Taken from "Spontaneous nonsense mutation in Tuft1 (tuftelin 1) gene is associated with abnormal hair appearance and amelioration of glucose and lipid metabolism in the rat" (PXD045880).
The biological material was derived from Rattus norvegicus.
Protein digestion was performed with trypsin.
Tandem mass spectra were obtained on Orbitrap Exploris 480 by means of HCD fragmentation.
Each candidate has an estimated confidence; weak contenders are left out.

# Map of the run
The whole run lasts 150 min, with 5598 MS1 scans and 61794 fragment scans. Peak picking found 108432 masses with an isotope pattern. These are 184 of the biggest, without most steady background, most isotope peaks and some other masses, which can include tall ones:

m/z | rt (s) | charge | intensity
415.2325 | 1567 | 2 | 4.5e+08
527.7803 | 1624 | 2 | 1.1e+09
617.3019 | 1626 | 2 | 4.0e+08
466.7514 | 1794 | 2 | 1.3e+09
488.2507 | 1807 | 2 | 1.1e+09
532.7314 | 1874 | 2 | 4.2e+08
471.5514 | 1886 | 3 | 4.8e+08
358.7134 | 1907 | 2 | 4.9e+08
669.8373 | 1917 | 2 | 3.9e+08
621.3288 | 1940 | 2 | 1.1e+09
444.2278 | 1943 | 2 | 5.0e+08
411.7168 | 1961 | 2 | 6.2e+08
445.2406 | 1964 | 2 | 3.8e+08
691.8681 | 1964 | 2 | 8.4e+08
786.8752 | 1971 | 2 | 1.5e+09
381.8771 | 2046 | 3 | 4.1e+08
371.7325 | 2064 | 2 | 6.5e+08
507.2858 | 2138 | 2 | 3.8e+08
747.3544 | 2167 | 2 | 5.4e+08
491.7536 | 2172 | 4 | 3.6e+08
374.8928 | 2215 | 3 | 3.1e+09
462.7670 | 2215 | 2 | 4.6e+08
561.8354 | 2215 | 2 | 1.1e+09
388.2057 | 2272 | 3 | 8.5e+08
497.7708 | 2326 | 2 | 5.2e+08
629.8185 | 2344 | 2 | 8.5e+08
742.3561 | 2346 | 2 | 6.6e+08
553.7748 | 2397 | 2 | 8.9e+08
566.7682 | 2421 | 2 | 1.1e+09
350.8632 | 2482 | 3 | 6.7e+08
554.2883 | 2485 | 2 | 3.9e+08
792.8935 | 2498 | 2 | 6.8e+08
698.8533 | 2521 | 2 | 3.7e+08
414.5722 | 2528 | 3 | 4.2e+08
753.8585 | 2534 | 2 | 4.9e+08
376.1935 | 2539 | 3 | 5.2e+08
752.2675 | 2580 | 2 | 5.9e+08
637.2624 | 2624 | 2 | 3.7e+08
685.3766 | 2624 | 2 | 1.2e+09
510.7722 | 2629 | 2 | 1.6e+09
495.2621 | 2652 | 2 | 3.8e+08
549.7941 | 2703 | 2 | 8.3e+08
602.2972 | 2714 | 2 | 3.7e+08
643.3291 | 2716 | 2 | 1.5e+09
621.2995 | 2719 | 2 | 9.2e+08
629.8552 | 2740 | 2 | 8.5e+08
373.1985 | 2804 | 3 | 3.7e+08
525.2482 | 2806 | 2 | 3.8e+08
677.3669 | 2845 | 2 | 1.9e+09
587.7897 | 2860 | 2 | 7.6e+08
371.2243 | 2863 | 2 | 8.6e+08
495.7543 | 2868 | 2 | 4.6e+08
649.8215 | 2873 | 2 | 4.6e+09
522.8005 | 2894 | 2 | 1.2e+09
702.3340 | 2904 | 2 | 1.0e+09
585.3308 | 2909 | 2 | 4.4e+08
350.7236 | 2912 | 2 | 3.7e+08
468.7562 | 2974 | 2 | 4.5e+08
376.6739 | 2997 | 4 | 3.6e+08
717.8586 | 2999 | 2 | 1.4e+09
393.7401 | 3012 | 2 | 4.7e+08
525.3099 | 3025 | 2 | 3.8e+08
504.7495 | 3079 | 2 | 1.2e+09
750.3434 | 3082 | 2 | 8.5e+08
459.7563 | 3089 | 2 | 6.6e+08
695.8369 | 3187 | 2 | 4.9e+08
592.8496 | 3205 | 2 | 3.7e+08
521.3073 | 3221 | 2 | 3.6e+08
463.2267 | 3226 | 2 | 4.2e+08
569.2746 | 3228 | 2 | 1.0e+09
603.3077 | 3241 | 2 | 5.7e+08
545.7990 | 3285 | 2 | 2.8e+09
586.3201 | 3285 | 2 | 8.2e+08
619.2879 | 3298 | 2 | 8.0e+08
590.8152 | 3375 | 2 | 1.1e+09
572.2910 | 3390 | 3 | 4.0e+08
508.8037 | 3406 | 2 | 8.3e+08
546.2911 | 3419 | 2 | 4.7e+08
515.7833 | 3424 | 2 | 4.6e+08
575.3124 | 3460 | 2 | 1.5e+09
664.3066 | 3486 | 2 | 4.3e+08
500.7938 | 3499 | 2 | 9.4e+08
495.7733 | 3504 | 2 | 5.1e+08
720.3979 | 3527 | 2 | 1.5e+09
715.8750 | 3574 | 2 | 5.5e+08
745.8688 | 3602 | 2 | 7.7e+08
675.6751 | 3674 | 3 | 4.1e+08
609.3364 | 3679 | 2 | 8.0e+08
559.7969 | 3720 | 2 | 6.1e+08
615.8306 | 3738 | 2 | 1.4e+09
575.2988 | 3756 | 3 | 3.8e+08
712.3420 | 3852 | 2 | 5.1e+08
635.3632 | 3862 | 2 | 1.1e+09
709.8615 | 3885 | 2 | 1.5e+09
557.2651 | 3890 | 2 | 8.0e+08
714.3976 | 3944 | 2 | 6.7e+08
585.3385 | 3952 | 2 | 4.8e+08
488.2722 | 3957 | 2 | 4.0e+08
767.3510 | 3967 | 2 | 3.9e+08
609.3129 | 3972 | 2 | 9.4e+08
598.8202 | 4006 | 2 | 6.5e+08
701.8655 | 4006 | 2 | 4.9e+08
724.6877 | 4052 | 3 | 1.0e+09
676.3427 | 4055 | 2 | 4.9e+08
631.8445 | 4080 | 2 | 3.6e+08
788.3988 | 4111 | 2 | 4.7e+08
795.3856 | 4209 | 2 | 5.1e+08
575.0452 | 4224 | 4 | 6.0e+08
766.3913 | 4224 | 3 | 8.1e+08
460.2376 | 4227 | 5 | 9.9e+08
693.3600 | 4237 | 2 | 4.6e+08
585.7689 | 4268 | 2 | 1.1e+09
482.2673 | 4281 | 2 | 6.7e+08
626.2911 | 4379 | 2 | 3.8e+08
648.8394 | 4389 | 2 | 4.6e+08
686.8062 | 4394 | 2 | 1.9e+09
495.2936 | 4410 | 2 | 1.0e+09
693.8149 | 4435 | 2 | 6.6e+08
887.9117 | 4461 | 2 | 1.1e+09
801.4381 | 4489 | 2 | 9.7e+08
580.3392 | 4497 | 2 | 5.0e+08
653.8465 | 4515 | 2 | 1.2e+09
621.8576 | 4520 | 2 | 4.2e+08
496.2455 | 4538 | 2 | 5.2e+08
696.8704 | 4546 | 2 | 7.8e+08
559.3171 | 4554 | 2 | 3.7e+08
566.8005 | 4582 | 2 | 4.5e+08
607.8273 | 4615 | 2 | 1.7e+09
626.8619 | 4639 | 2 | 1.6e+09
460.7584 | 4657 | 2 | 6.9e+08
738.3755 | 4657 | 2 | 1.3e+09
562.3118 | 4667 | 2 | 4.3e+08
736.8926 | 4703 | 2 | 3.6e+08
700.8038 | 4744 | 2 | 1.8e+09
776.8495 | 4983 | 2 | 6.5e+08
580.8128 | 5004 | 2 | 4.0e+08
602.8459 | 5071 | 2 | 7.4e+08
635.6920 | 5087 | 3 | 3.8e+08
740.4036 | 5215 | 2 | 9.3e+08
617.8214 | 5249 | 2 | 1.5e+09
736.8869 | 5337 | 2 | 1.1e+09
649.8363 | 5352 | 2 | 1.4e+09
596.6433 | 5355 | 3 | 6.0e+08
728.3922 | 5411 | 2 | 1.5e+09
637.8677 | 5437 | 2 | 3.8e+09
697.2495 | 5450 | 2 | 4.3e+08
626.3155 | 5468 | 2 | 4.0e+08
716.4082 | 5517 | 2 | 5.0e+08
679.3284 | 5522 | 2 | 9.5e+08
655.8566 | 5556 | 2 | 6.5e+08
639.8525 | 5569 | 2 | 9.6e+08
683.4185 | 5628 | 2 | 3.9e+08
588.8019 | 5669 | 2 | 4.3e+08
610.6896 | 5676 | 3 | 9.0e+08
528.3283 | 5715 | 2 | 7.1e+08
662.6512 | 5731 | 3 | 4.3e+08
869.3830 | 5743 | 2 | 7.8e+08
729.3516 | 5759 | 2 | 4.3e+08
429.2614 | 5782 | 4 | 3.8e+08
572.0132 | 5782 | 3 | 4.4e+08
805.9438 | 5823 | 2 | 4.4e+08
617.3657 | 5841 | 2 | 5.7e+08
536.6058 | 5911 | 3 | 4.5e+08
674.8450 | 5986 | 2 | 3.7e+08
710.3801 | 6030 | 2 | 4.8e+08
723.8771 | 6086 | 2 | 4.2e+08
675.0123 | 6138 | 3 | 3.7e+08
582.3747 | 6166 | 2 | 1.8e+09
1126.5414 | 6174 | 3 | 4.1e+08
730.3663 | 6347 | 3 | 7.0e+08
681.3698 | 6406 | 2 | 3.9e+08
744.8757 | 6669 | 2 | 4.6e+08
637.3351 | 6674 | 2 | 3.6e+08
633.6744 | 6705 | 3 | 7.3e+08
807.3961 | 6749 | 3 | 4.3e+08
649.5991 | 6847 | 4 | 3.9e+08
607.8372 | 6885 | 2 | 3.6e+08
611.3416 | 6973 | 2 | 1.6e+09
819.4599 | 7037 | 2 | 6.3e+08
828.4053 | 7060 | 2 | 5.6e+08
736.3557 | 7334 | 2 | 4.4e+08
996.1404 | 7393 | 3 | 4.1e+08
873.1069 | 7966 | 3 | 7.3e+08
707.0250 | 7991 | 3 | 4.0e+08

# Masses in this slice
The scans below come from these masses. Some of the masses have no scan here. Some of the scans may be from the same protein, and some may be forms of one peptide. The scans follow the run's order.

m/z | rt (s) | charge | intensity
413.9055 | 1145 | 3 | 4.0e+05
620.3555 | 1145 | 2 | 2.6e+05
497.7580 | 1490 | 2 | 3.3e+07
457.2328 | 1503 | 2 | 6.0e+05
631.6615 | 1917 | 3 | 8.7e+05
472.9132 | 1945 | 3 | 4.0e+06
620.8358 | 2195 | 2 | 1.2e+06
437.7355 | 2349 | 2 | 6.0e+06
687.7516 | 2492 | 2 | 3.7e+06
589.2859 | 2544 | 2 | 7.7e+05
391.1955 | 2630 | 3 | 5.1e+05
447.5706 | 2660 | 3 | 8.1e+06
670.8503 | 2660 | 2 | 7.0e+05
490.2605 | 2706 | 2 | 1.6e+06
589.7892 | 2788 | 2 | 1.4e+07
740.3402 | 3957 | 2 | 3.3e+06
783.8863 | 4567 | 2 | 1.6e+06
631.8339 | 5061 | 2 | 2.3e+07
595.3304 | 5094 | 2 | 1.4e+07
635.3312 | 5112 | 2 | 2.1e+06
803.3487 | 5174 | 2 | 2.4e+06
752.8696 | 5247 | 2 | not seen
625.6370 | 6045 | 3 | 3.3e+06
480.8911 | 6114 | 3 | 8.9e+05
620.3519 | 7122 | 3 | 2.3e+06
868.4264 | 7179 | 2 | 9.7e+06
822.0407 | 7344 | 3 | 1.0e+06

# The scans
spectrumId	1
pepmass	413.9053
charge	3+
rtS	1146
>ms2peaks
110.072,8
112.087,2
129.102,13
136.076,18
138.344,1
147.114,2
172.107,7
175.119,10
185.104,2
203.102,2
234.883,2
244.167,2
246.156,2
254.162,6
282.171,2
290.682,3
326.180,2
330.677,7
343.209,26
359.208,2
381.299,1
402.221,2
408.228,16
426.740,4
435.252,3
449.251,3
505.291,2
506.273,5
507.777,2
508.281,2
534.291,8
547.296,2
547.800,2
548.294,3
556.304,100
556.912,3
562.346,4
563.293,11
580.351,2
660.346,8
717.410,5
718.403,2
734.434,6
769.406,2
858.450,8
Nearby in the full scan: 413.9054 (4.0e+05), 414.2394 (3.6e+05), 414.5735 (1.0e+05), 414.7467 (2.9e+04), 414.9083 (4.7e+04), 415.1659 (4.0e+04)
Interpretation: KPRPTPGYPAR
Estimated confidence: 0.99
Not ruled out: nothing close
From: MIA SH3 domain ER export factor 3 (Mia3, A0ABK0LMS4)
Explained peaks: 112.087 (Imm-R-NH3), 136.076 (Imm-Y), 172.107 (y3^2), 175.119 (y1), 246.156 (y2), 254.162 (PR internal), 282.171 (b5-NH3^2), 290.682 (b5^2), 326.180 (y3-NH3), 330.677 (y6^2), 343.209 (y3), 359.208 (b7-NH3^2), 408.228 (parent-NH3^3), 449.251 (b8^2), 506.273 (y4), 507.777 (y9^2), 508.281 (y9^2 isotope), 547.296 (y10-H2O^2), 556.304 (y10^2), 562.346 (b5-H2O), 563.293 (y5), 580.351 (b5), 660.346 (y6), 717.410 (b7-NH3), 734.434 (b7), 858.450 (y8)

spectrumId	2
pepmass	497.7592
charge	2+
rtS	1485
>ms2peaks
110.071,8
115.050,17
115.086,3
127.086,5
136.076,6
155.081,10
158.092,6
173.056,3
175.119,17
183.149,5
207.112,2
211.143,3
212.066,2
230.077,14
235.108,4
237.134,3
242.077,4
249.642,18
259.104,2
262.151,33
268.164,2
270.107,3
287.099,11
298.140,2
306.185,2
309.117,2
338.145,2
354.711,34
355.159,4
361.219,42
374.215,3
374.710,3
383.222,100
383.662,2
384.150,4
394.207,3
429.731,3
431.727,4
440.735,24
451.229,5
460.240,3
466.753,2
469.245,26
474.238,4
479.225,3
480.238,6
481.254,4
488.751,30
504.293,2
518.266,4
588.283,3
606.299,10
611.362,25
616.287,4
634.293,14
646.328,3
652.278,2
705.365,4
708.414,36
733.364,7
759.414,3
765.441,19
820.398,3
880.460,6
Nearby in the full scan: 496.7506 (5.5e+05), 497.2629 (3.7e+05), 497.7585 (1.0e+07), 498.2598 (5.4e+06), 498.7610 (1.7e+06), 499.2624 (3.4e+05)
Interpretation: GGDGPLHVSR
Estimated confidence: 0.99
Not ruled out: nothing close
From: Choline dehydrogenase, mitochondrial (Chdh, Q6UPE0)
Explained peaks: 110.071 (Imm-H), 115.050 (b2), 127.086 (GP-CO internal), 155.081 (GP internal), 158.092 (y1-NH3), 173.056 (GD internal), 175.119 (y1), 183.149 (PL-CO internal), 211.143 (PL internal), 212.066 (b3-H2O), 230.077 (b3), 237.134 (HV internal), 259.104 (a4), 262.151 (y2), 268.164 (GPL internal), 270.107 (DGP internal), 287.099 (b4), 306.185 (y5^2), 354.711 (y6^2), 361.219 (y3), 374.215 (y7-H2O^2), 374.710 (y7-NH3^2), 383.222 (y7^2), 384.150 (b5), 431.727 (y8-H2O^2), 440.735 (y8^2), 460.240 (y9-H2O^2), 469.245 (y9^2), 479.225 (b6-H2O), 481.254 (y4-NH3), 488.751 (parent-H2O^2), 606.299 (a7), 611.362 (y5), 616.287 (b7-H2O), 634.293 (b7), 705.365 (a8), 708.414 (y6), 733.364 (b8), 765.441 (y7), 820.398 (b9), 880.460 (y8)

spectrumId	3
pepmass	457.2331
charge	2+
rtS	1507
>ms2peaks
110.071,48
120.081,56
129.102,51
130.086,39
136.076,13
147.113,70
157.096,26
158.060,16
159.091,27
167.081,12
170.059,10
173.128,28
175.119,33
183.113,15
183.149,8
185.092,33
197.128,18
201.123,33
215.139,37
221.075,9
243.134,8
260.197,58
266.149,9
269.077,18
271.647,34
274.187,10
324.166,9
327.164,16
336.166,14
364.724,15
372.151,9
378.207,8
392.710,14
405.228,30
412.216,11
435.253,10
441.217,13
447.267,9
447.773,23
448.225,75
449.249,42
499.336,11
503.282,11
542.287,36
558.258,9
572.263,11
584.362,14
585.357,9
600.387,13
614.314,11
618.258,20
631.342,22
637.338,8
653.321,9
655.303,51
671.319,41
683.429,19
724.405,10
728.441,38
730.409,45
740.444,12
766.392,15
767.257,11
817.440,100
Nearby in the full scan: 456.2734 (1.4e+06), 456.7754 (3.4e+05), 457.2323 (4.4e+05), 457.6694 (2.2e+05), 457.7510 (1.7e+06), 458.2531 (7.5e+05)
Interpretation: ELEHMVR
Estimated confidence: 0.99
Not ruled out: nothing close
From: D-aminoacyl-tRNA deacylase (Dtd1, B0K014)
Explained peaks: 110.071 (Imm-H), 175.119 (y1), 215.139 (a2), 243.134 (b2), 271.647 (y4^2), 274.187 (y2), 327.164 (y5-H2O^2), 336.166 (y5^2), 392.710 (y6^2), 405.228 (y3), 448.225 (parent-H2O^2), 542.287 (y4), 653.321 (y5-H2O)

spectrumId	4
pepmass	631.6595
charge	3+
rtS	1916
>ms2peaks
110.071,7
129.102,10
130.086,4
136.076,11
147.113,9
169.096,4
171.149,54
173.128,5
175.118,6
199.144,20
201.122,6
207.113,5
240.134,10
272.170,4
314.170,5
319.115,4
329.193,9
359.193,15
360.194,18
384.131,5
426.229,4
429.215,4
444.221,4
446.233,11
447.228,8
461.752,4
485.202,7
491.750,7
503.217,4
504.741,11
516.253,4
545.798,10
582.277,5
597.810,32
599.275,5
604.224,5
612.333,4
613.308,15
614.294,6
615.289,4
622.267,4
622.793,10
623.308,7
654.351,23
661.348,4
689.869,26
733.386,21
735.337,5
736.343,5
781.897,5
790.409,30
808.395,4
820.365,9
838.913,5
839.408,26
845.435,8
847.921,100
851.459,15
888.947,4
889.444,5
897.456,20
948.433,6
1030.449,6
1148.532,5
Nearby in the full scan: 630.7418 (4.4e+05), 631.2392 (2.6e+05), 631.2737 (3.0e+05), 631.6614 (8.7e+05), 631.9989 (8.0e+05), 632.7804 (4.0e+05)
Interpretation: VVDNSALGNTPYHRPPR
Estimated confidence: 0.90
Not ruled out: nothing close
From: Large ribosomal subunit protein uL14m (Mrpl14, Q7M0E7)
Explained peaks: 110.071 (Imm-H), 136.076 (Imm-Y), 171.149 (a2), 175.118 (y1), 199.144 (b2), 272.170 (y2), 314.170 (b3), 461.752 (y7^2), 597.810 (y10^2), 654.351 (y11^2), 689.869 (y12^2), 733.386 (y13^2), 781.897 (y14-NH3^2), 790.409 (y14^2), 838.913 (y15-H2O^2), 839.408 (y15-NH3^2), 847.921 (y15^2), 888.947 (y16-NH3^2), 889.444 (y16-NH3^2 isotope), 897.456 (y16^2)

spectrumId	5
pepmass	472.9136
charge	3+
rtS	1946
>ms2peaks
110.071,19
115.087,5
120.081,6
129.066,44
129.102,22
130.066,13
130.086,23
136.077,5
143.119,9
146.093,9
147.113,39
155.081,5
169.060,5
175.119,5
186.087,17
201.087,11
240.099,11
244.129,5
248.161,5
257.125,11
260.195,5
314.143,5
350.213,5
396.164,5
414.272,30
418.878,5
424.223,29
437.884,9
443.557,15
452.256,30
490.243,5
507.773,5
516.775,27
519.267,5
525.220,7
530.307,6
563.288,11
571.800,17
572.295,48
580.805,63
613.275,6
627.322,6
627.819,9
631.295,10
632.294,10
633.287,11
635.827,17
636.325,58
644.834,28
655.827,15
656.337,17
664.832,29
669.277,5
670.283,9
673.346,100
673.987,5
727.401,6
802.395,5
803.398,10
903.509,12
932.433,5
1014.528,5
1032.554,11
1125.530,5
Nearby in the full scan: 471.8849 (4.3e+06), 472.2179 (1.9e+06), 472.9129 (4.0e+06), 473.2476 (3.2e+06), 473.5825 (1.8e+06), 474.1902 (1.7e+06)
Interpretation: AGQQEGFREPGLK
Estimated confidence: 0.99
Not ruled out: nothing close
From: MIA SH3 domain ER export factor 3 (Mia3, A0ABK0LMS4)
Explained peaks: 120.081 (Imm-F), 129.066 (b2), 129.102 (y1-H2O), 130.086 (y1-NH3), 147.113 (y1), 155.081 (PG internal), 186.087 (GQ internal), 240.099 (b3-NH3), 257.125 (b3), 260.195 (y2), 314.143 (GQQ internal), 350.213 (y6^2), 414.272 (y4), 452.256 (y8^2), 490.243 (EGFR internal), 507.773 (y9-H2O^2), 516.775 (y9^2), 571.800 (y10-H2O^2), 572.295 (y10-NH3^2), 580.805 (y10^2), 635.827 (y11-H2O^2), 636.325 (y11-NH3^2), 644.834 (y11^2), 664.832 (y12-NH3^2), 673.346 (y12^2), 903.509 (y8), 1014.528 (y9-H2O), 1032.554 (y9)

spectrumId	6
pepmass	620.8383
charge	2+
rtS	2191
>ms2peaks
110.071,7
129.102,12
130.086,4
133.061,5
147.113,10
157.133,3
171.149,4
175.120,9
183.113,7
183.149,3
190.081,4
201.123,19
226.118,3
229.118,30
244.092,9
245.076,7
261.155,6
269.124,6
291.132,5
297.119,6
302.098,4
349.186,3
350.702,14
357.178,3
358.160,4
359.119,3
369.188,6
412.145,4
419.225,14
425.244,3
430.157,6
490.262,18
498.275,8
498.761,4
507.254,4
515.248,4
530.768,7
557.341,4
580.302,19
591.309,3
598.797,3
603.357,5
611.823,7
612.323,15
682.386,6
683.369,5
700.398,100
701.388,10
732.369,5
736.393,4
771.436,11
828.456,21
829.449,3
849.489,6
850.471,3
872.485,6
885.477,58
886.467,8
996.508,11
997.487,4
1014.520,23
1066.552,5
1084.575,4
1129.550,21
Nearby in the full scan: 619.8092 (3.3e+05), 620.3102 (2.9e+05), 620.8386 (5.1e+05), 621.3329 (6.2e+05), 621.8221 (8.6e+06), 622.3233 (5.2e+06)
Interpretation: RPDSIAPLTDR
Estimated confidence: 0.55
Not ruled out: VQNAQPLVDTR, probability 0.20
Different peptides fit this precursor.
From: Conserved oligomeric Golgi complex subunit 3 (Cog3, A0ABK0LEZ8), if the peptide is right
Explained peaks for the leading candidate: 175.120 (y1), 369.188 (b3), 611.823 (parent-H2O^2), 612.323 (parent-NH3^2), 850.471 (b8), 872.485 (y8), 1066.552 (b10), 1084.575 (y10)

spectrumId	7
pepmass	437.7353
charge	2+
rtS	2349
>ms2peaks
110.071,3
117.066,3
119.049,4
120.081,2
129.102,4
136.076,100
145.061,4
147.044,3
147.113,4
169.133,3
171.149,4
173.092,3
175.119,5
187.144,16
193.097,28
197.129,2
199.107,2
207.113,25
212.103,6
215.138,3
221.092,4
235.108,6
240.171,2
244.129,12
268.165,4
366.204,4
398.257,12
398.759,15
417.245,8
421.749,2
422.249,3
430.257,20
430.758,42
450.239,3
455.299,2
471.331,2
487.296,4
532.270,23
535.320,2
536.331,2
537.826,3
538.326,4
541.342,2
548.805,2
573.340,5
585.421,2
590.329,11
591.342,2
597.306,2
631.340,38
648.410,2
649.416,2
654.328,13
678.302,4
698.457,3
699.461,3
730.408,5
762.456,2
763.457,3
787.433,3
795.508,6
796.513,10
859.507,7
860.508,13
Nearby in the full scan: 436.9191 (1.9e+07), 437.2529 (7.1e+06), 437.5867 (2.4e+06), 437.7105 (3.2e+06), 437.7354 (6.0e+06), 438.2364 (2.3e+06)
Interpretation: SGVVDLER
Estimated confidence: 0.99
Not ruled out: nothing close
From: MIA SH3 domain ER export factor 3 (Mia3, A0ABK0LMS4)
Explained peaks: 117.066 (a2), 145.061 (b2), 175.119 (y1), 244.129 (b3), 417.245 (y3), 532.270 (y4), 631.340 (y5), 730.408 (y6), 787.433 (y7)

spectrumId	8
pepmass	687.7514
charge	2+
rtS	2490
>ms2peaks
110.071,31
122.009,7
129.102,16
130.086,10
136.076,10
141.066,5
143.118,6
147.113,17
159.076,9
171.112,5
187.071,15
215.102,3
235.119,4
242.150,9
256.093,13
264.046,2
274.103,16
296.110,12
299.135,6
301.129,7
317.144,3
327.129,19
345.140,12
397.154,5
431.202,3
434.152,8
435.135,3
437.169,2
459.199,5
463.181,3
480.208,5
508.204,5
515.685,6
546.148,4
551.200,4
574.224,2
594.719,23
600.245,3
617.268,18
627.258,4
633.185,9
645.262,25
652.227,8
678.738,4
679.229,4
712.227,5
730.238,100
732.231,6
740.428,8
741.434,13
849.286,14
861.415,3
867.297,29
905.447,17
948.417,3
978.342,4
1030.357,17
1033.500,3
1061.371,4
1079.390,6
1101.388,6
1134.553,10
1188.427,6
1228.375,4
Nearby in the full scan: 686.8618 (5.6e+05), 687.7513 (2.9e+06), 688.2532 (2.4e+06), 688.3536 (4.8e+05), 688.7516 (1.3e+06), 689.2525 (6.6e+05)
Interpretation: ADSAYHPSC(+45.99)TC(+45.99)K
Estimated confidence: 0.99
Not ruled out: nothing close
From: Choline dehydrogenase, mitochondrial (Chdh, Q6UPE0)
Explained peaks: 110.071 (Imm-H), 129.102 (y1-H2O), 130.086 (y1-NH3), 136.076 (Imm-Y), 147.113 (y1), 159.076 (a2), 187.071 (b2), 235.119 (HP internal), 256.093 (b3-H2O), 274.103 (b3), 296.110 (y2), 301.129 (YH internal), 317.144 (a4), 327.129 (b4-H2O), 345.140 (b4), 397.154 (y3), 434.152 (y7^2), 435.135 (PSC(+45.99)T internal), 437.169 (DSAY internal), 459.199 (SAYH internal), 480.208 (a5), 508.204 (b5), 515.685 (y8^2), 546.148 (y4), 551.200 (y9^2), 594.719 (y10^2), 617.268 (a6), 633.185 (y5), 645.262 (b6), 652.227 (y11^2), 678.738 (parent-H2O^2), 712.227 (y6-H2O), 730.238 (y6), 849.286 (y7-H2O), 867.297 (y7), 978.342 (b9), 1030.357 (y8), 1061.371 (b10-H2O), 1079.390 (b10), 1101.388 (y9), 1188.427 (y10)

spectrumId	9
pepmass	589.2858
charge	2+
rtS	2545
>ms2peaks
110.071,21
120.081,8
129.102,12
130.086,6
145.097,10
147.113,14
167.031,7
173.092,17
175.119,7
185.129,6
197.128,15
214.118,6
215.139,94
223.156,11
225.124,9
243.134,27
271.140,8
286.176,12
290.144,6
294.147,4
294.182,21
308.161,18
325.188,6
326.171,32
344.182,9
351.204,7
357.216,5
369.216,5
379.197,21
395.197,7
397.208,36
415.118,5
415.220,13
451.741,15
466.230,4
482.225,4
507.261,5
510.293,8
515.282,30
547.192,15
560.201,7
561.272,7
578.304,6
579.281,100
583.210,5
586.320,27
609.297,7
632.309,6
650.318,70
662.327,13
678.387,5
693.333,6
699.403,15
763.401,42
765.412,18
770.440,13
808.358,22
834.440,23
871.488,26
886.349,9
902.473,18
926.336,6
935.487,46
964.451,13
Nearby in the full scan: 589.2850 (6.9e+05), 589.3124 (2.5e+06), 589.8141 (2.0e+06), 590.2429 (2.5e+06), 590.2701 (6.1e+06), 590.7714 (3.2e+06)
Interpretation: VNGVDDAANFR
Estimated confidence: 0.90
Not ruled out: nothing close
From: Unconventional myosin-Ib (Myo1b, Q05096)
Explained peaks: 120.081 (Imm-F), 175.119 (y1), 214.118 (b2), 271.140 (b3), 561.272 (y5-NH3), 578.304 (y5), 693.333 (y6), 808.358 (y7), 964.451 (y9)
Likely co-fragmented peptide: EITALAPSTM(+15.99)K, 2+, precursor 589.31. Ions: 147.113 (y1), 243.134 (b2), 294.147 (y2), 344.182 (b3), 395.197 (y3), 415.220 (b4), 482.225 (y4), 579.281 (y5), 650.318 (y6), 763.401 (y7), 834.440 (y8), 935.487 (y9)

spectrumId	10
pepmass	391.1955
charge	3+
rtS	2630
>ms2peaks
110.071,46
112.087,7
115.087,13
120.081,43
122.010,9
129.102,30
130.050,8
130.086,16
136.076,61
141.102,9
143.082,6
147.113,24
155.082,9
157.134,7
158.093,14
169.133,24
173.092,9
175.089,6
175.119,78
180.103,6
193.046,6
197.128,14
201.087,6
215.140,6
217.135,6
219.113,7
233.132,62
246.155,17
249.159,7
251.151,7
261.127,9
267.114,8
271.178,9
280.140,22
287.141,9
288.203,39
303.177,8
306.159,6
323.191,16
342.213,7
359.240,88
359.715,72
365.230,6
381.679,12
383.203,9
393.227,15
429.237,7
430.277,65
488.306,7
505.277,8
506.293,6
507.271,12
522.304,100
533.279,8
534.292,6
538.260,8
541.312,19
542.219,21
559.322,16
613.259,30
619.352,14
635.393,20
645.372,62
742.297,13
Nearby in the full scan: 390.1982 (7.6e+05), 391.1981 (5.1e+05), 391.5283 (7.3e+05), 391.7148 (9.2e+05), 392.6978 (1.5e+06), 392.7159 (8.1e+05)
Interpretation: AAHLC(+45.99)AEAALR
Estimated confidence: 0.99
Not ruled out: nothing close
From: Proliferation-associated protein 2G4 (Pa2g4, Q6AYD3)
Explained peaks: 110.071 (Imm-H), 112.087 (Imm-R-NH3), 115.087 (a2), 143.082 (b2), 158.093 (y1-NH3), 175.119 (y1), 271.178 (y2-NH3), 280.140 (b3), 288.203 (y2), 342.213 (y3-NH3), 359.240 (y3), 365.230 (a4), 393.227 (b4), 430.277 (y4), 541.312 (y5-H2O), 542.219 (b5), 559.322 (y5), 613.259 (b6), 742.297 (b7)

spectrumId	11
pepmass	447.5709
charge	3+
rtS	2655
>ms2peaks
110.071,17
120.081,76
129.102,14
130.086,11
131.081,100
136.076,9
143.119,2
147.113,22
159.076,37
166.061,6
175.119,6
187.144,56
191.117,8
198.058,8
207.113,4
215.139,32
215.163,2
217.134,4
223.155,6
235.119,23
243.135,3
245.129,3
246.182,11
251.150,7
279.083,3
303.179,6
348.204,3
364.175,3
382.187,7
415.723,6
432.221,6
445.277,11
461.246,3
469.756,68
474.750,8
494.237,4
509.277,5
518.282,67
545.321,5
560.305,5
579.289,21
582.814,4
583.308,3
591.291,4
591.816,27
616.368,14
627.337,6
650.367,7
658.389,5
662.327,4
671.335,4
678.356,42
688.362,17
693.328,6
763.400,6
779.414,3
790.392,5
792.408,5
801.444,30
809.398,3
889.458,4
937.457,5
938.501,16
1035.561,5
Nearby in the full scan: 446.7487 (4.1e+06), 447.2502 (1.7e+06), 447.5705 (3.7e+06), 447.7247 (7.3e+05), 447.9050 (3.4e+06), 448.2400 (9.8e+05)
Interpretation: SAFPHLQDAQVK
Estimated confidence: 0.99
Not ruled out: nothing close
From: Exportin-1 (Xpo1, Q80U96)
Explained peaks: 110.071 (Imm-H), 120.081 (Imm-F), 129.102 (y1-H2O), 130.086 (y1-NH3), 131.081 (a2), 147.113 (y1), 159.076 (b2), 217.134 (FP-CO internal), 223.155 (HL-CO internal), 235.119 (PH internal), 245.129 (FP internal), 246.182 (y2), 251.150 (HL internal), 348.204 (PHL internal), 382.187 (FPH internal), 445.277 (y4), 461.246 (y8-NH3^2), 469.756 (y8^2), 494.237 (HLQD internal), 509.277 (y9-H2O^2), 518.282 (y9^2), 560.305 (y5), 582.814 (y10-H2O^2), 583.308 (y10-NH3^2), 591.291 (PHLQD internal), 591.816 (y10^2), 627.337 (y11^2), 662.327 (PHLQDA internal), 671.335 (y6-NH3), 688.362 (y6), 801.444 (y7), 938.501 (y8), 1035.561 (y9)

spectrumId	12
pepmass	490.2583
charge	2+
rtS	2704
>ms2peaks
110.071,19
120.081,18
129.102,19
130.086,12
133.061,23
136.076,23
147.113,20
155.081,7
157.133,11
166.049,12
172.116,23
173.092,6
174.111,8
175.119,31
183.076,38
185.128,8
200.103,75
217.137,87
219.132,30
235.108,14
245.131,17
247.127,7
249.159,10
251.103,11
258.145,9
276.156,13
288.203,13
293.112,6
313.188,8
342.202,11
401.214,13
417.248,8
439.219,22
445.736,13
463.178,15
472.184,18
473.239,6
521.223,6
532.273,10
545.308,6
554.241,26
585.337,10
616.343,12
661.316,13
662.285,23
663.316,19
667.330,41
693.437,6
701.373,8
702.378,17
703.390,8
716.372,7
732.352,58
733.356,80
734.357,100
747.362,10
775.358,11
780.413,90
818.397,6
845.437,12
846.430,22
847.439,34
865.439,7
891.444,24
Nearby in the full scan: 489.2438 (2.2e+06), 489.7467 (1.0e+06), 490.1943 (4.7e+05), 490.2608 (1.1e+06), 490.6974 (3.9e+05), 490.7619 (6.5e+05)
Interpretation: AQLLDYEK
Estimated confidence: 0.99
Not ruled out: nothing close
From: Glutamyl aminopeptidase (Enpep, P50123)
Explained peaks: 129.102 (y1-H2O), 130.086 (y1-NH3), 136.076 (Imm-Y), 147.113 (y1), 183.076 (b2-NH3), 200.103 (b2), 258.145 (y2-H2O), 276.156 (y2), 313.188 (b3), 342.202 (LLD internal), 439.219 (y3), 445.736 (y7-H2O^2), 521.223 (LDYE internal), 554.241 (y4), 667.330 (y5), 780.413 (y6), 891.444 (y7-NH3)

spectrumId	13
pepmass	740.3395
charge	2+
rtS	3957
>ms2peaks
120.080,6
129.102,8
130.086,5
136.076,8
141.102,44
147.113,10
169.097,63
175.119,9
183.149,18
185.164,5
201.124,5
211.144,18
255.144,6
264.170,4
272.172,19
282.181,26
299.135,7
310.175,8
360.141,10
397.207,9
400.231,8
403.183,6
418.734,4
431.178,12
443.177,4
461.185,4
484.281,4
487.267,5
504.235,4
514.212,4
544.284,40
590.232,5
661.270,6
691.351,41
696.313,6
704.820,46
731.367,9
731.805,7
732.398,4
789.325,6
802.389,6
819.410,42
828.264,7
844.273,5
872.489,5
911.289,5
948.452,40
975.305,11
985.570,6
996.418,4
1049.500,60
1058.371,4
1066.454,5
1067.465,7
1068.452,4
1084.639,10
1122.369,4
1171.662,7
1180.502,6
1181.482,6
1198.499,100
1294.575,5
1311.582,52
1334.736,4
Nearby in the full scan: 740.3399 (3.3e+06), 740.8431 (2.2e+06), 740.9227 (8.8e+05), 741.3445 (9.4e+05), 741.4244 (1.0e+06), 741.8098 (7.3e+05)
Interpretation: APLC(+45.99)TEQFGSGAPR
Estimated confidence: 0.99
Not ruled out: nothing close
From: RUS family member 1 (Rusf1, Q499P8)
Explained peaks: 120.080 (Imm-F), 141.102 (a2), 169.097 (b2), 175.119 (y1), 183.149 (PL-CO internal), 211.144 (PL internal), 255.144 (y2-NH3), 264.170 (b3-H2O), 272.172 (y2), 282.181 (b3), 360.141 (PLC(+45.99) internal), 400.231 (y4), 403.183 (a4), 431.178 (b4), 461.185 (PLC(+45.99)T internal), 487.267 (y5), 514.212 (b5-H2O), 544.284 (y6), 590.232 (PLC(+45.99)TE internal), 661.270 (b6), 691.351 (y7), 696.313 (y13-NH3^2), 704.820 (y13^2), 789.325 (b7), 802.389 (y8-NH3), 819.410 (y8), 948.452 (y9), 1049.500 (y10), 1198.499 (y11), 1311.582 (y12)
Likely co-fragmented peptide: RLESIATTLVSYK, 2+, precursor 740.92. Ions: 147.113 (y1), 310.175 (y2), 397.207 (y3), 872.489 (b8), 985.570 (b9), 1084.639 (b10), 1171.662 (b11), 1334.736 (b12)

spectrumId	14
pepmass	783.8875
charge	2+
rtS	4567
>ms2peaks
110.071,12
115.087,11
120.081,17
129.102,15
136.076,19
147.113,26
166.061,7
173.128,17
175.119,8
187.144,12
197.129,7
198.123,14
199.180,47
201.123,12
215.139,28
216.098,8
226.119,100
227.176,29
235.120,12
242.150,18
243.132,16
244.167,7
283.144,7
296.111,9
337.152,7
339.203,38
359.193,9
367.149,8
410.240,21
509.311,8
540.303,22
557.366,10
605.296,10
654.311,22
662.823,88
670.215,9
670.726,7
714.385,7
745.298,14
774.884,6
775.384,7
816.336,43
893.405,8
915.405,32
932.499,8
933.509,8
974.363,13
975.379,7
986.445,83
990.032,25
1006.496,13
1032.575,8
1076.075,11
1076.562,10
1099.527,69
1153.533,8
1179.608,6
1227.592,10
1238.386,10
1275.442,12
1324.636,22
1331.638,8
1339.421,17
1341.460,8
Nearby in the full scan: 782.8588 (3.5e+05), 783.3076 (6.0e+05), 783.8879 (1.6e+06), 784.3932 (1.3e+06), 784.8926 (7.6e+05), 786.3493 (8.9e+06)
Interpretation: LEPQIAVANTYAC(+45.99)K
Estimated confidence: 0.99
Not ruled out: nothing close
From: Perilipin (Plin2, A0A8I6AJ35)
Explained peaks: 129.102 (y1-H2O), 136.076 (Imm-Y), 147.113 (y1), 198.123 (PQ-CO internal), 215.139 (a2), 216.098 (NT internal), 226.119 (PQ internal), 242.150 (QI internal), 243.132 (b2), 296.111 (y2), 339.203 (PQI internal), 367.149 (y3), 410.240 (PQIA internal), 509.311 (PQIAV internal), 605.296 (y11-H2O^2), 654.311 (y12-NH3^2), 662.823 (y12^2), 745.298 (y6), 774.884 (parent-H2O^2), 775.384 (parent-H2O^2 isotope), 816.336 (y7), 915.405 (y8), 986.445 (y9), 1099.527 (y10), 1227.592 (y11), 1324.636 (y12)

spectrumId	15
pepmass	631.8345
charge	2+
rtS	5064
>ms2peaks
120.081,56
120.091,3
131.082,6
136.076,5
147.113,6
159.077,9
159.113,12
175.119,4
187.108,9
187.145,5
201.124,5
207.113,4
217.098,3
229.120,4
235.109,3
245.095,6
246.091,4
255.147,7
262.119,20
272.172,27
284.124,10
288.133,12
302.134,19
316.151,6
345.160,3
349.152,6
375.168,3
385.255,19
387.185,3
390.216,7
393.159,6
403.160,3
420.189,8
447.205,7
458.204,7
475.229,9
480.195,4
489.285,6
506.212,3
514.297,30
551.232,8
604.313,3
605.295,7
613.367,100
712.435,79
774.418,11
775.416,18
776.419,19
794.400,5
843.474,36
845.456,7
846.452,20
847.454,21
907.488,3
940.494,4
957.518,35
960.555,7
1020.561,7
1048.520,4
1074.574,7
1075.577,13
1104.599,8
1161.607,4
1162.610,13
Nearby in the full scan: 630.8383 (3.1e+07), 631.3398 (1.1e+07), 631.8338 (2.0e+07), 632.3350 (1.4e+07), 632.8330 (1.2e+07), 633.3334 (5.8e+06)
Interpretation: ASFNMVVEIPR
Estimated confidence: 0.99
Not ruled out: nothing close
From: inorganic diphosphatase (Ppa2, D4A830)
Explained peaks: 120.081 (Imm-F), 131.082 (a2), 159.077 (b2), 175.119 (y1), 201.124 (VE-CO internal), 207.113 (SF-CO internal), 217.098 (SF-H2O internal), 229.120 (VE internal), 235.109 (SF internal), 246.091 (NM internal), 255.147 (y2-NH3), 262.119 (FN internal), 272.172 (y2), 288.133 (b3-H2O), 345.160 (NMV internal), 349.152 (SFN internal), 385.255 (y3), 393.159 (FNM internal), 403.160 (b4-NH3), 420.189 (b4), 514.297 (y4), 551.232 (b5), 613.367 (y5), 712.435 (y6), 843.474 (y7), 940.494 (y8-NH3), 957.518 (y8), 1104.599 (y9)
Likely co-fragmented peptide: VSDLAGLDVGWK, 2+, precursor 630.34. Ions: 147.113 (y1), 187.108 (b2), 302.134 (b3), 390.216 (y3), 489.285 (y4), 604.313 (y5), 774.418 (y7), 845.456 (y8)

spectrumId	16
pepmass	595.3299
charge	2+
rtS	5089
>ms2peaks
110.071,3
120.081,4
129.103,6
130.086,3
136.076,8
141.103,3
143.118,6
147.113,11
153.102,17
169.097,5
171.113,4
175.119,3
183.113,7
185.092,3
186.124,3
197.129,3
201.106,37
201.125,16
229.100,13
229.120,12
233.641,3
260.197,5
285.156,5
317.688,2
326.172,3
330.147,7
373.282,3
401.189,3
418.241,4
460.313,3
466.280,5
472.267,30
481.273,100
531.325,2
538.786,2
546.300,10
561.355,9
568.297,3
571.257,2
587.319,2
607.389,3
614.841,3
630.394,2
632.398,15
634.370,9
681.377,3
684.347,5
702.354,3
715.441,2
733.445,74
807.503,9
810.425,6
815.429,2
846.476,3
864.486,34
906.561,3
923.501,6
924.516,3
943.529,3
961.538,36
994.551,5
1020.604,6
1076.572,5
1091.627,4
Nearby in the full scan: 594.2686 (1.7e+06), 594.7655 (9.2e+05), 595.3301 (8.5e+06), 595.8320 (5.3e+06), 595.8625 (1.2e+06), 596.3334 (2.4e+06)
Interpretation: LDPMTATSLLK
Estimated confidence: 0.99
Not ruled out: nothing close
From: Carboxylesterase 1E (Ces1e, Q63108)
Explained peaks: 129.103 (y1-H2O), 130.086 (y1-NH3), 147.113 (y1), 201.106 (PM-CO internal), 201.125 (a2), 229.100 (PM internal), 229.120 (b2), 260.197 (y2), 326.172 (b3), 330.147 (PMT internal), 373.282 (y3), 460.313 (y4), 472.267 (y9-H2O^2), 481.273 (y9^2), 538.786 (y10^2), 632.398 (y6), 715.441 (y7-H2O), 733.445 (y7), 846.476 (y8-H2O), 864.486 (y8), 943.529 (y9-H2O), 961.538 (y9), 1076.572 (y10)
Likely co-fragmented peptide: VANVSLLALYK, 2+, precursor 595.86. Ions: 171.113 (b2), 285.156 (b3), 807.503 (y7), 906.561 (y8), 1020.604 (y9)

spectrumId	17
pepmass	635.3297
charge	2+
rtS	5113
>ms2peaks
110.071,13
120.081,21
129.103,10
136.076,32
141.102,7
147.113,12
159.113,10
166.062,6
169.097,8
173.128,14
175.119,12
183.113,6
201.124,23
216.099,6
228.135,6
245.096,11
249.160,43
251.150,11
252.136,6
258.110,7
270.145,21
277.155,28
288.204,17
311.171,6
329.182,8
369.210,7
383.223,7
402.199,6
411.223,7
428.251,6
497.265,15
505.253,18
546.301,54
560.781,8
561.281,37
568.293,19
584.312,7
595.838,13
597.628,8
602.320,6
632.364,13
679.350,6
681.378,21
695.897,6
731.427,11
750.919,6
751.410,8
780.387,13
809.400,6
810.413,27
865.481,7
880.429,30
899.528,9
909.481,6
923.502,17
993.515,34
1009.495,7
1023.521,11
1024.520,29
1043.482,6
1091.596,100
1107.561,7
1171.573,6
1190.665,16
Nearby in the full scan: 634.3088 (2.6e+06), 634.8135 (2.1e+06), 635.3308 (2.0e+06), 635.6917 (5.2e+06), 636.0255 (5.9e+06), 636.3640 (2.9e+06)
Interpretation: LYLC(+45.99)VSSPTIK
Estimated confidence: 0.90
Not ruled out: nothing close
From: Cytoplasmic polyadenylation element binding protein 2 (Cpeb2, A0ABK0LST5)
Explained peaks: 129.103 (y1-H2O), 136.076 (Imm-Y), 147.113 (y1), 249.160 (a2), 277.155 (b2), 497.265 (y9^2), 632.364 (y6), 731.427 (y7), 880.429 (y8), 993.515 (y9)

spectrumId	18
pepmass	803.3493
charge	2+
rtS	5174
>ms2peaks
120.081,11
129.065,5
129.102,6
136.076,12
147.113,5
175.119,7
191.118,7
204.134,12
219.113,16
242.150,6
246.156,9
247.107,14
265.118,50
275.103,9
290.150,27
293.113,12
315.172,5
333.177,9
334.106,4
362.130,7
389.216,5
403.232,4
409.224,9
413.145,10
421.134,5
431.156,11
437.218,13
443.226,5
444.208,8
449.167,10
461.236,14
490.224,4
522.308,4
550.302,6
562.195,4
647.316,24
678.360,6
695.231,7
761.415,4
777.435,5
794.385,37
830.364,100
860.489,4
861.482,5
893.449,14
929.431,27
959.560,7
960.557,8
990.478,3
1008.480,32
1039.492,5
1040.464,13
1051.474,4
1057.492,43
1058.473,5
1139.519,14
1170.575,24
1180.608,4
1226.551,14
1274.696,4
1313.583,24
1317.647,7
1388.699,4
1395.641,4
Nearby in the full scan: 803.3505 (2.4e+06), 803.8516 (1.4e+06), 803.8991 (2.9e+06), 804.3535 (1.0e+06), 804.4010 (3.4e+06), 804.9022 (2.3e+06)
Interpretation: EYSSMDVFWQEGK
Estimated confidence: 0.99
Not ruled out: nothing close
From: Sphingosine-1-phosphate lyase 1 (Sgpl1, Q8CHN6)
Explained peaks: 120.081 (Imm-F), 129.102 (y1-H2O), 136.076 (Imm-Y), 147.113 (y1), 204.134 (y2), 265.118 (a2), 275.103 (b2-H2O), 293.113 (b2), 333.177 (y3), 334.106 (SMD internal), 362.130 (b3-H2O), 443.226 (y4-H2O), 444.208 (y4-NH3), 449.167 (b4-H2O), 461.236 (y4), 647.316 (y5), 695.231 (b6-H2O), 794.385 (y6), 893.449 (y7), 1008.480 (y8), 1139.519 (y9), 1226.551 (y10), 1313.583 (y11)

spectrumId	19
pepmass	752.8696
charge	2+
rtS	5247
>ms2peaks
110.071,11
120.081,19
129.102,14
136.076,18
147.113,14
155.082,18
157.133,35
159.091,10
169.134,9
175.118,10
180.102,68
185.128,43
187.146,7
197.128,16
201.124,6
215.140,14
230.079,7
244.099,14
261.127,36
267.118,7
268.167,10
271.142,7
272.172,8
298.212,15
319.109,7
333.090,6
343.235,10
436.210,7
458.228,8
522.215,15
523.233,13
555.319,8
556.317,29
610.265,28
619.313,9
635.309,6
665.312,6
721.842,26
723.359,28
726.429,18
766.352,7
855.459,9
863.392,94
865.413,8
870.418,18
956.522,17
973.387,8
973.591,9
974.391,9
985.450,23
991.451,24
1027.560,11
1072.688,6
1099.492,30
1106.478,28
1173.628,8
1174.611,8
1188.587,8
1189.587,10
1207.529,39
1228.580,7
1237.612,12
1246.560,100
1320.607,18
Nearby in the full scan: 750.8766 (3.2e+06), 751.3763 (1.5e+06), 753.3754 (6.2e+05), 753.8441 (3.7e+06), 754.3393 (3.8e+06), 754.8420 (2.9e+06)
Interpretation: AILTDQPMIC(+45.99)TPR
Estimated confidence: 0.99
Not ruled out: nothing close
From: Retinol dehydrogenase 10 (Rdh10, Q80ZF7)
Explained peaks: 157.133 (a2), 175.118 (y1), 185.128 (b2), 272.172 (y2), 298.212 (b3), 522.215 (y4), 635.309 (y5), 766.352 (y6), 863.392 (y7), 991.451 (y8), 1106.478 (y9), 1207.529 (y10), 1320.607 (y11)

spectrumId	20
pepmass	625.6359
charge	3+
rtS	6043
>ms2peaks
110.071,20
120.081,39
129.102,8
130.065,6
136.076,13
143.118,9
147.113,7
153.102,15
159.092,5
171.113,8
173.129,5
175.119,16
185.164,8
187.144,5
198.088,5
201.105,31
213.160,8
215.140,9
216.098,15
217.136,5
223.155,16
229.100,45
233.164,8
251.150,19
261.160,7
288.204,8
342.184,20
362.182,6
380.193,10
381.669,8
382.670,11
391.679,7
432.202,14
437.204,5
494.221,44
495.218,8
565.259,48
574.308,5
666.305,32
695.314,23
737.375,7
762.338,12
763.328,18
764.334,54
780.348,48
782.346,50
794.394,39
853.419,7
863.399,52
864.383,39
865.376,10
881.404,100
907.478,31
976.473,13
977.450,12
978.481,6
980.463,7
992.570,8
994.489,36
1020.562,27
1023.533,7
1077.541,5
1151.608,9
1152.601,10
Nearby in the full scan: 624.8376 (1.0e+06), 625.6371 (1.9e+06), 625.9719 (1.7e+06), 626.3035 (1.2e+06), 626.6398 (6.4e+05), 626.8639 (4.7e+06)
Interpretation: HIEWESVLTNTAGC(+45.99)LR
Estimated confidence: 0.99
Not ruled out: nothing close
From: Catenin delta 1 (Ctnnd1, A0ABK0LIE1)
Explained peaks: 110.071 (Imm-H), 159.092 (Imm-W), 175.119 (y1), 185.164 (VL-CO internal), 187.144 (LT-CO internal), 198.088 (TN-H2O internal), 213.160 (VL internal), 215.140 (LT internal), 216.098 (TN internal), 223.155 (a2), 251.150 (b2), 288.204 (y2), 362.182 (b3-H2O), 380.193 (b3), 381.669 (y7-H2O^2), 382.670 (b6-H2O^2), 391.679 (b6^2), 432.202 (b7-H2O^2), 437.204 (y3), 494.221 (y4), 565.259 (y5), 666.305 (y6), 695.314 (b5), 762.338 (y7-H2O), 763.328 (y7-NH3), 764.334 (b6-H2O), 780.348 (y7), 782.346 (b6), 863.399 (b7-H2O), 977.450 (y9-NH3), 1077.541 (b9-H2O)
Likely co-fragmented peptide: PMILGYWNVR, 2+, precursor 624.84. Ions: 229.100 (b2), 342.184 (b3), 574.308 (y4), 737.375 (y5), 794.394 (y6), 907.478 (y7), 1020.562 (y8), 1151.608 (y9)

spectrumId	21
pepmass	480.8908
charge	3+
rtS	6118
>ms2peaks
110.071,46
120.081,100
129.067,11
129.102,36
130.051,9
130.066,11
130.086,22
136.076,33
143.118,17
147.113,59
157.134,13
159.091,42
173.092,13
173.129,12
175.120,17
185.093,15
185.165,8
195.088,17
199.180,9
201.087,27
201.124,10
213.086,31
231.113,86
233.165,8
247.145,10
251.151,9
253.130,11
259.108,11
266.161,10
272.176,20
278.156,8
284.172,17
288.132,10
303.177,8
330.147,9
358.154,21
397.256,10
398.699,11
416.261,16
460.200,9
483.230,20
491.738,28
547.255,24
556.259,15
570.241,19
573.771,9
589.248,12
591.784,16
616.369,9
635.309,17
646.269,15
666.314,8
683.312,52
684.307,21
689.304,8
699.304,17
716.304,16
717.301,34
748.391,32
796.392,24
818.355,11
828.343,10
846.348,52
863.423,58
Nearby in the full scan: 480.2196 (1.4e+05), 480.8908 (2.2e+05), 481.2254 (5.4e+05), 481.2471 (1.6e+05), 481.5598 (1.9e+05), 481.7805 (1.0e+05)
Interpretation: (-17.03)-QFAEWIC(+45.99)HLHK
Estimated confidence: 0.99
Not ruled out: nothing close
From: Exosome RNA helicase MTR4 (Mtrex, A0A8I5ZXU0)
Explained peaks: 110.071 (Imm-H), 120.081 (Imm-F), 129.102 (y1-H2O), 130.086 (y1-NH3), 147.113 (y1), 159.091 (Imm-W), 173.092 (AE-CO internal), 201.087 (AE internal), 231.113 (a2), 251.151 (HL internal), 259.108 (b2), 266.161 (y2-H2O), 284.172 (y2), 330.147 (b3), 397.256 (y3), 398.699 (y6^2), 483.230 (y7-NH3^2), 491.738 (y7^2), 547.255 (y8-H2O^2), 556.259 (y8^2), 570.241 (b9-H2O^2), 591.784 (y9^2), 683.312 (y5), 796.392 (y6)

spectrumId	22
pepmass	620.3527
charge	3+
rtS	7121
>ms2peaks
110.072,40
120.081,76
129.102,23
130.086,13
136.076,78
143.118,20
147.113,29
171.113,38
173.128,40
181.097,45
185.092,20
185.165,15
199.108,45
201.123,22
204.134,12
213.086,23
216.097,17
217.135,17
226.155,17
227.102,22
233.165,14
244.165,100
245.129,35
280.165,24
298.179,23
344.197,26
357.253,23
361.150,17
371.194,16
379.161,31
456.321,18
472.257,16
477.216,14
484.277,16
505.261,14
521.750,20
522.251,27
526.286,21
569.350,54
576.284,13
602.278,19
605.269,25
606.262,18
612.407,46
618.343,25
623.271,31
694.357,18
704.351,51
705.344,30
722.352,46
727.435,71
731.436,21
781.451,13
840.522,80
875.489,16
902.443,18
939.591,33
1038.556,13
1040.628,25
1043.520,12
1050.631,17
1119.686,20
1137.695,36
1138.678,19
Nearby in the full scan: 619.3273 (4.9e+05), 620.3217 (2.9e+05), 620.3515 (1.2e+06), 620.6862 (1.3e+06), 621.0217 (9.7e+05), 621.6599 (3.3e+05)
Interpretation: QSYPFVPTVLDGVVLPK
Estimated confidence: 0.99
Not ruled out: nothing close
From: Carboxylesterase 1E (Ces1e, Q63108)
Explained peaks: 120.081 (Imm-F), 129.102 (y1-H2O), 130.086 (y1-NH3), 136.076 (Imm-Y), 147.113 (y1), 171.113 (PT-CO internal), 173.128 (TV-CO internal), 181.097 (PT-H2O internal), 199.108 (PT internal), 201.123 (TV internal), 216.097 (b2), 217.135 (PF-CO internal), 226.155 (y2-H2O), 244.165 (y2), 245.129 (PF internal), 344.197 (PFV internal), 357.253 (y3), 361.150 (b3-H2O), 371.194 (DGVV internal), 379.161 (b3), 456.321 (y4), 526.286 (PTVLD internal), 569.350 (y11^2), 605.269 (b5-H2O), 606.262 (b5-NH3), 612.407 (y6), 623.271 (b5), 694.357 (a6), 704.351 (b6-H2O), 722.352 (b6), 727.435 (y7), 840.522 (y8), 902.443 (b8-H2O), 939.591 (y9), 1040.628 (y10), 1119.686 (y11-H2O), 1137.695 (y11)

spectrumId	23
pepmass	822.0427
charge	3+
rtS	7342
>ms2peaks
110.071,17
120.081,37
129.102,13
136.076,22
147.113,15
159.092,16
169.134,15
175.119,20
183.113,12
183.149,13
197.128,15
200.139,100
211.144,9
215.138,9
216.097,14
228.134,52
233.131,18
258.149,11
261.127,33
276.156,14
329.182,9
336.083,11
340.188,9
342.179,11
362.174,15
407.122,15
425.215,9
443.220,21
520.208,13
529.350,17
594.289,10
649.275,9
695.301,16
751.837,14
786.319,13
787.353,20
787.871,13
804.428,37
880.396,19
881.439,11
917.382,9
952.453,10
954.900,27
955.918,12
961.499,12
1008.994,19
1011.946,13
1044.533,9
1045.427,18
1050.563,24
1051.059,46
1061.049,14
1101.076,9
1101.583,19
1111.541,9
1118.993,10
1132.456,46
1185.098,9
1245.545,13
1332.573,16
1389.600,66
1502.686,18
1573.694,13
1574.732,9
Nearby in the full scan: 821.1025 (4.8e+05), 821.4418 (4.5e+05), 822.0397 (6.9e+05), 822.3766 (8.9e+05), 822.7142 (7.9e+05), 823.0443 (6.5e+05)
Interpretation: NLNTLC(+45.99)WAIGSISGAMHEEDEK
Estimated confidence: 0.99
Not ruled out: nothing close
From: Exportin-1 (Xpo1, Q80U96)
Explained peaks: 110.071 (Imm-H), 129.102 (y1-H2O), 147.113 (y1), 159.092 (Imm-W), 197.128 (TL-H2O internal), 200.139 (a2), 215.138 (TL internal), 216.097 (NT internal), 228.134 (b2), 258.149 (y2-H2O), 276.156 (y2), 329.182 (LNT internal), 336.083 (C(+45.99)W internal), 342.179 (b3), 407.122 (C(+45.99)WA internal), 425.215 (b4-H2O), 443.220 (b4), 520.208 (LC(+45.99)WA internal), 649.275 (y5), 695.301 (y13^2), 751.837 (y14^2), 786.319 (y6), 787.353 (y15^2), 880.396 (y16^2), 917.382 (y7), 954.900 (y17^2), 1045.427 (y9), 1118.993 (y20^2), 1132.456 (y10), 1245.545 (y11), 1332.573 (y12), 1389.600 (y13), 1502.686 (y14), 1573.694 (y15)

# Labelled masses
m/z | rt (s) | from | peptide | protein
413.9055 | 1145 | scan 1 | KPRPTPGYPAR | Mia3
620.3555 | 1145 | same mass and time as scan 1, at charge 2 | KPRPTPGYPAR | Mia3
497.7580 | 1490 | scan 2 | GGDGPLHVSR | Chdh
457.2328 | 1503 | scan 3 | ELEHMVR | Dtd1
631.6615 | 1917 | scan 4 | VVDNSALGNTPYHRPPR | Mrpl14
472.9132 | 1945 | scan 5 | AGQQEGFREPGLK | Mia3
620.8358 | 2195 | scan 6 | RPDSIAPLTDR (uncertain) | Cog3, if the peptide is right
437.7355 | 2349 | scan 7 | SGVVDLER | Mia3
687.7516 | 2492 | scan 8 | ADSAYHPSC(+45.99)TC(+45.99)K | Chdh
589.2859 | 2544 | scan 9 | VNGVDDAANFR | Myo1b
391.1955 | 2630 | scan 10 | AAHLC(+45.99)AEAALR | Pa2g4
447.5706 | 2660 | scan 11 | SAFPHLQDAQVK | Xpo1
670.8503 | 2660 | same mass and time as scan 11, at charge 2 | SAFPHLQDAQVK | Xpo1
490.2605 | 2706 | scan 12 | AQLLDYEK | Enpep
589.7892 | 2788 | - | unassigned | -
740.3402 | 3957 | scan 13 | APLC(+45.99)TEQFGSGAPR | Rusf1
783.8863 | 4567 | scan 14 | LEPQIAVANTYAC(+45.99)K | Plin2
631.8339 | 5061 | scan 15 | ASFNMVVEIPR | Ppa2
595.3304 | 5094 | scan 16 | LDPMTATSLLK | Ces1e
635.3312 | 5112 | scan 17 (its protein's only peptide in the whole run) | LYLC(+45.99)VSSPTIK | Cpeb2 (rests on one peptide)
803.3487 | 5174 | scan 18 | EYSSMDVFWQEGK | Sgpl1
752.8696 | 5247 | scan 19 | AILTDQPMIC(+45.99)TPR | Rdh10
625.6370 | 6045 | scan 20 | HIEWESVLTNTAGC(+45.99)LR | Ctnnd1
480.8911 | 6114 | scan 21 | (-17.03)-QFAEWIC(+45.99)HLHK | Mtrex
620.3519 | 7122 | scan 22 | QSYPFVPTVLDGVVLPK | Ces1e
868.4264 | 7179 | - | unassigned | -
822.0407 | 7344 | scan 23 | NLNTLC(+45.99)WAIGSISGAMHEEDEK | Xpo1

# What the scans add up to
- Scans 1, 5 and 7: 3 peptides of MIA SH3 domain ER export factor 3 (Mia3, A0ABK0LMS4). These scans cover residues 394-401, 417-427 and 594-606 of its 1968 residues.
- Scans 2 and 8: 2 peptides of Choline dehydrogenase, mitochondrial (Chdh, Q6UPE0). These scans cover residues 187-196 and 511-522 of its 599 residues.
- Scans 11 and 23: 2 peptides of Exportin-1 (Xpo1, Q80U96). These scans cover residues 493-514 and 984-995 of its 1071 residues.
- Scans 16 and 22: 2 peptides of Carboxylesterase 1E (Ces1e, Q63108). These scans cover residues 313-329 and 371-381 of its 561 residues.